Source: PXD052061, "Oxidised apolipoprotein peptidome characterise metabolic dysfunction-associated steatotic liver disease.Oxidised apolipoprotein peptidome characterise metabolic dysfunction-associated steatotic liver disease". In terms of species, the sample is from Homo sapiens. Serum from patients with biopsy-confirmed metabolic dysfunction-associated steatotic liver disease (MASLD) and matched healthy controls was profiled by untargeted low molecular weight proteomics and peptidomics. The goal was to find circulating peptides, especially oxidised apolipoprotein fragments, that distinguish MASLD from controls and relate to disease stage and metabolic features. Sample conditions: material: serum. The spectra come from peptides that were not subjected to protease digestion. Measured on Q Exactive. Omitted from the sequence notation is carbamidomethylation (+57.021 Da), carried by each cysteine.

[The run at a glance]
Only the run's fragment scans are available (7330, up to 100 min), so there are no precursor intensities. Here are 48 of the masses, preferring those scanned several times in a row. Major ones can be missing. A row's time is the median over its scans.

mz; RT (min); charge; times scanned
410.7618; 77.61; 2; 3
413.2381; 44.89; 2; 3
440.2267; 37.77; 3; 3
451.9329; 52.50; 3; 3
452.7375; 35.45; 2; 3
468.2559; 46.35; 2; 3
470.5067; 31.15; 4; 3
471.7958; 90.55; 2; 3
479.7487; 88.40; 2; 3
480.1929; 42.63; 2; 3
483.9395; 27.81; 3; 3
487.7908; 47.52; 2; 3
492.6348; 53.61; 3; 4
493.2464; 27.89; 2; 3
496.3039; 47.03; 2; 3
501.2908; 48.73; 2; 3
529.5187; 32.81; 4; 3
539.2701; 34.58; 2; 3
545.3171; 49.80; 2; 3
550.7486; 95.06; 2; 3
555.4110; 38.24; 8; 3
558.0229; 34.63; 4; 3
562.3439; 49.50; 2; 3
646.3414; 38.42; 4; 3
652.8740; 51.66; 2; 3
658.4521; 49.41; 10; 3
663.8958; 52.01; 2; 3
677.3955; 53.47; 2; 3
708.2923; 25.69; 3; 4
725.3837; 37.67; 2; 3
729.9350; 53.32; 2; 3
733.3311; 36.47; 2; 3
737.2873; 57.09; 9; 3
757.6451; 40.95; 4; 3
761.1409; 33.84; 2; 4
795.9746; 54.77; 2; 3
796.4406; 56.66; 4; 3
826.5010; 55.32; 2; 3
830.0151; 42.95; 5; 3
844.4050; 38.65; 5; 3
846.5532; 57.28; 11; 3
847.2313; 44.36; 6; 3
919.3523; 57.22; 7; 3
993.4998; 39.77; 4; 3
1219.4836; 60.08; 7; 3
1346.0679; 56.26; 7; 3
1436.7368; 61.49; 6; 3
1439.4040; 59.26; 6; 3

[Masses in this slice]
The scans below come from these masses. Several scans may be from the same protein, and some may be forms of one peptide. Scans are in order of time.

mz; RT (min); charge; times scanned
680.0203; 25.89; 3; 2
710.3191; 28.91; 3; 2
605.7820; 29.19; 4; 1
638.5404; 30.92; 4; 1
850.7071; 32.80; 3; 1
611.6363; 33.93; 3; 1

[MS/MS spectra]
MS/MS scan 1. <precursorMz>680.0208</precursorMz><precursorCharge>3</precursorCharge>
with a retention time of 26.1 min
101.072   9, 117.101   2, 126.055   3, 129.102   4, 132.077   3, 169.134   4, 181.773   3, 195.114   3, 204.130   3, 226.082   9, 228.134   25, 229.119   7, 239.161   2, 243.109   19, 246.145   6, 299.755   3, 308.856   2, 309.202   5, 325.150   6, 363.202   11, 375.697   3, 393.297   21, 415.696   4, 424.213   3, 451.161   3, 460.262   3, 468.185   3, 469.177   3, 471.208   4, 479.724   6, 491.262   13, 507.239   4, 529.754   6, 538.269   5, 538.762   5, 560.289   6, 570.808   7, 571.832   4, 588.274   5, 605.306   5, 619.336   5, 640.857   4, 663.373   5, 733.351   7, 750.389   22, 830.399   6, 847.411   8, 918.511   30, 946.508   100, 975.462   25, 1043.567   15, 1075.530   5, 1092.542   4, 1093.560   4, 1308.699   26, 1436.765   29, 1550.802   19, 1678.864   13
Peptide call: VQEKQHPVPPPAQNQNQV 0.99
From: Zyxin (ZYX, Q15942)
Fragment matches:
m/z 946.508: b8
m/z 918.511: a8
m/z 1436.765: b13
m/z 1308.699: b12
m/z 228.134: b2
m/z 750.389: b6
m/z 243.109: int. QN
m/z 1550.802: b14
m/z 1043.567: b9
m/z 1678.864: b15
m/z 491.262: int. PPPAQ
m/z 363.202: int. PPPA
m/z 101.072: imm(Q)
m/z 229.119: y2-NH3
m/z 570.808: b10++
m/z 246.145: y2
m/z 605.306: int. PPPAQN
m/z 619.336: b11++
m/z 1092.542: y10
m/z 375.697: b6++
m/z 195.114: int. PP

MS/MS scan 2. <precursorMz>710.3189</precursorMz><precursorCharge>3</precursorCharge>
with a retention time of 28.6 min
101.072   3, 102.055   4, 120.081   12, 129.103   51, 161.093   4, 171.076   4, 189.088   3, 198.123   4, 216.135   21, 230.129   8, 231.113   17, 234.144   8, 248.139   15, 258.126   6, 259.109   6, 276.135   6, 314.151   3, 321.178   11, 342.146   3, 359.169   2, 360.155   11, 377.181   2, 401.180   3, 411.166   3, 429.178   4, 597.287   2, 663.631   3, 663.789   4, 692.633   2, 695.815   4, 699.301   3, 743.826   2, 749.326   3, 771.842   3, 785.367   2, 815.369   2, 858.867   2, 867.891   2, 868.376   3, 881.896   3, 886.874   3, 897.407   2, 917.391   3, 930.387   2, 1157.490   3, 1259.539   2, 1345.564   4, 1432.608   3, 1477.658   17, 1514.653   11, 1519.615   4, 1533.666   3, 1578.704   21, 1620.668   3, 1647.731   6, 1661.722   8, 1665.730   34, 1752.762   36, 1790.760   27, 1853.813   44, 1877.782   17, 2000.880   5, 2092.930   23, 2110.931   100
Peptide call: QFTSSTSYNRGDSTFESKS 0.99
From: Fibrinogen alpha chain (FGA, P02671)
Fragment matches:
m/z 1853.813: y17
m/z 1752.762: y16
m/z 1665.730: y15
m/z 1790.760: b16-H2O
m/z 1578.704: y14
m/z 216.135: y2-H2O
m/z 1877.782: b17-H2O
m/z 1477.658: y13
m/z 248.139: a2
m/z 120.081: imm(F)
m/z 1514.653: b14-H2O
m/z 360.155: b3-NH3
m/z 321.178: y3
m/z 1661.722: b15-H2O
m/z 234.144: y2
m/z 259.109: b2-NH3
m/z 1647.731: y15-H2O
m/z 258.126: b2-H2O
m/z 276.135: b2
m/z 2000.880: y18
m/z 161.093: y3++
m/z 171.076: int. TS-H2O
m/z 695.815: y12++
m/z 102.055: imm(E)
m/z 663.789: b12-H2O++
m/z 101.072: a1
m/z 189.088: int. TS
m/z 868.376: y16-NH3++
m/z 785.367: y7
m/z 377.181: b3
m/z 867.891: y16-H2O++
m/z 359.169: b3-H2O
m/z 597.287: y5

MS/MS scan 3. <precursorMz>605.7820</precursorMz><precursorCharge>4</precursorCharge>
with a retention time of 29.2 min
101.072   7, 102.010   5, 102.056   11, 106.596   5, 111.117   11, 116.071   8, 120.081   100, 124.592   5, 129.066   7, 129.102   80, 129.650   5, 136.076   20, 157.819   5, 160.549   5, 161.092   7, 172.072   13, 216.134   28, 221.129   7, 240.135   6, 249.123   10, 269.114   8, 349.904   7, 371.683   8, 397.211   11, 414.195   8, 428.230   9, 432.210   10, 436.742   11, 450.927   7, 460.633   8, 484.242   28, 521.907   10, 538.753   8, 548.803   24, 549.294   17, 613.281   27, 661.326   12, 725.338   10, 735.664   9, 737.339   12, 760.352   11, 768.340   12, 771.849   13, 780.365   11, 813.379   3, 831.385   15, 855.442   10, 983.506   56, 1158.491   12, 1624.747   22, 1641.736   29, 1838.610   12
Peptide call: KQFTSSTSYNRGDSTFESKSY 0.90
From: Fibrinogen alpha chain (FGA, P02671)
Fragment matches:
m/z 120.081: imm(F)
m/z 484.242: y4
m/z 613.281: y5
m/z 136.076: imm(Y)
m/z 771.849: b14-NH3++
m/z 661.326: b6-H2O
m/z 768.340: y13-H2O++
m/z 780.365: b14++
m/z 102.056: imm(E)
m/z 397.211: y3
m/z 760.352: y6
m/z 432.210: int. ESKS
m/z 269.114: y2
m/z 101.072: imm(Q)
m/z 240.135: b2-NH3

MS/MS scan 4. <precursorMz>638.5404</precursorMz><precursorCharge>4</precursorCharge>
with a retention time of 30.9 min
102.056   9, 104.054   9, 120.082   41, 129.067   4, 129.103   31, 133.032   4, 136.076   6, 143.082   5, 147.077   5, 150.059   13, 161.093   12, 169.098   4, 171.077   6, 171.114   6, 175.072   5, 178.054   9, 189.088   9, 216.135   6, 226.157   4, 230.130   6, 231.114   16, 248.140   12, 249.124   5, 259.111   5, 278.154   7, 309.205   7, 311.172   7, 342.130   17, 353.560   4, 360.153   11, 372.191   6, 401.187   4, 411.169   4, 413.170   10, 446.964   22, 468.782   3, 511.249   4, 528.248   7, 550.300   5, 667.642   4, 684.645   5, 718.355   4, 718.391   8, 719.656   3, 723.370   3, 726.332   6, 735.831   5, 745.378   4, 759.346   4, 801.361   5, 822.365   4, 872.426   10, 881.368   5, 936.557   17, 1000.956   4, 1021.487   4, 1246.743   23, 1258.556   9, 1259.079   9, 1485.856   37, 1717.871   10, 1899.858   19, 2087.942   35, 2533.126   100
Relative to scan 2, the neutral mass is about 422.20 Da heavier. Shifted by that mass, divided by the ion's charge: that scan's y3++ to 372.191 (y6++ here), y13 to 1899.858 (y16 here), y15 to 2087.942 (y18 here).
Peptide call: QFTSSTSYNRGDSTFESKSYKM 0.90
From: Fibrinogen alpha chain (FGA, P02671)
Fragment matches:
m/z 120.082: imm(F)
m/z 2087.942: y18
m/z 1899.858: y16
m/z 150.059: y1
m/z 248.140: a2
m/z 360.153: b3-NH3
m/z 872.426: y7
m/z 104.054: imm(M)
m/z 102.056: imm(E)
m/z 528.248: y4
m/z 278.154: y2
m/z 372.191: y6++
m/z 136.076: imm(Y)
m/z 801.361: b21+++
m/z 259.111: b2-NH3
m/z 759.346: y20+++
m/z 1000.956: y17++
m/z 667.642: y17+++

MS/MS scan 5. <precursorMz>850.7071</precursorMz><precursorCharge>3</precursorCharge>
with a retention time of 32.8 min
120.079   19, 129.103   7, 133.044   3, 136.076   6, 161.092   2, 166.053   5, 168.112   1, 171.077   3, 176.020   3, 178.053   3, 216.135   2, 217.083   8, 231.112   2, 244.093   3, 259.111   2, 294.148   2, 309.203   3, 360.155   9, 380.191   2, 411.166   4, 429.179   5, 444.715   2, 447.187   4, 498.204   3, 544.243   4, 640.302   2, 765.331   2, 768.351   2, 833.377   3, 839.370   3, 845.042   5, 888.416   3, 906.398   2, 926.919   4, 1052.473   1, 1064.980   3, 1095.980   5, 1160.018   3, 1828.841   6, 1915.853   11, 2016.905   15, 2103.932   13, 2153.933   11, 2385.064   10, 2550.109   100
Peptide call: [-17.0265]-QFTSSTSYNRGDSTFESKSYKM[+15.9949] 0.99
From: Fibrinogen alpha chain (FGA, P02671)
Fragment matches:
m/z 2550.109: precursor
m/z 120.079: imm(F)
m/z 2016.905: y17
m/z 2103.932: y18
m/z 1915.853: y16
m/z 2385.064: b21
m/z 360.155: b3
m/z 217.083: int. ES
m/z 136.076: imm(Y)
m/z 1828.841: y15
m/z 166.053: y1
m/z 429.179: b4-H2O
m/z 1095.980: y19++
m/z 845.042: precursor-NH3+++
m/z 544.243: y4
m/z 447.187: b4
m/z 888.416: y7
m/z 833.377: y14++
m/z 906.398: y15-NH3++
m/z 380.191: y6++
m/z 231.112: a2
m/z 294.148: y2
m/z 444.715: y7++
m/z 216.135: int. SK
m/z 259.111: b2
m/z 1052.473: y18++

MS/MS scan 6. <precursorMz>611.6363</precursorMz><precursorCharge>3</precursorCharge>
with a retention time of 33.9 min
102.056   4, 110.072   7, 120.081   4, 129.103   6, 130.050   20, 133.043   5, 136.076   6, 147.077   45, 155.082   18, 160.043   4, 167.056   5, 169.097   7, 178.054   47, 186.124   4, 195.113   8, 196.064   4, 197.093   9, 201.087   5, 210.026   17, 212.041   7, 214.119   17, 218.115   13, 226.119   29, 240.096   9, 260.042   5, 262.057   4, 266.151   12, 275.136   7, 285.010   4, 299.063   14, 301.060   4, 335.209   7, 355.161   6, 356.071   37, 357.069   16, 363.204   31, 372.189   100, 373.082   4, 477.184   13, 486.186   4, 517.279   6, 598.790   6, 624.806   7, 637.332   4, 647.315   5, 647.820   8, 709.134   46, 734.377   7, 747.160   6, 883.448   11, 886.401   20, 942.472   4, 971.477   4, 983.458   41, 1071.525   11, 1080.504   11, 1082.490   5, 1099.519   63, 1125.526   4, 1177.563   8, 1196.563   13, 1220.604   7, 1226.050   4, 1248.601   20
Peptide call: VNPFRPGDSEPPPAPGAQ 0.99
From: Zyxin (ZYX, Q15942)
Fragment matches:
m/z 372.189: y4
m/z 1099.519: b10
m/z 147.077: y1
m/z 363.204: int. PPPA
m/z 226.119: int. APG
m/z 130.050: y1-NH3
m/z 214.119: b2
m/z 1196.563: b11
m/z 218.115: y2
m/z 266.151: int. PPA
m/z 1071.525: a10
m/z 883.448: b8
m/z 197.093: b2-NH3
m/z 734.377: y8
m/z 275.136: y3
m/z 517.279: int. PPPAPG
m/z 598.790: b11++
m/z 355.161: y4-NH3
m/z 1082.490: b10-NH3
m/z 201.087: y2-NH3
m/z 647.315: b12++
m/z 486.186: int. PGDSE
m/z 102.056: imm(E)
m/z 186.124: a2
m/z 637.332: y7
m/z 120.081: imm(F)

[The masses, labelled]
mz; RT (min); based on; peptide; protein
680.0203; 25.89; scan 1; VQEKQHPVPPPAQNQNQV; ZYX
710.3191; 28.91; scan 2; QFTSSTSYNRGDSTFESKS; FGA
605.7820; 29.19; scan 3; KQFTSSTSYNRGDSTFESKSY; FGA
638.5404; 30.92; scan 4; QFTSSTSYNRGDSTFESKSYKM; FGA
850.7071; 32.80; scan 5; [-17.0265]-QFTSSTSYNRGDSTFESKSYKM[+15.9949]; FGA
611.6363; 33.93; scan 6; VNPFRPGDSEPPPAPGAQ; ZYX

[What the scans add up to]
- Scans 1 and 6: 2 peptides of Zyxin (ZYX, Q15942). These scans cover residues 36-53 and 325-342 of its 572 residues.
- Scans 2, 3, 4 and 5: 3 peptides of Fibrinogen alpha chain (FGA, P02671). These scans cover residues 581-603 of its 866 residues.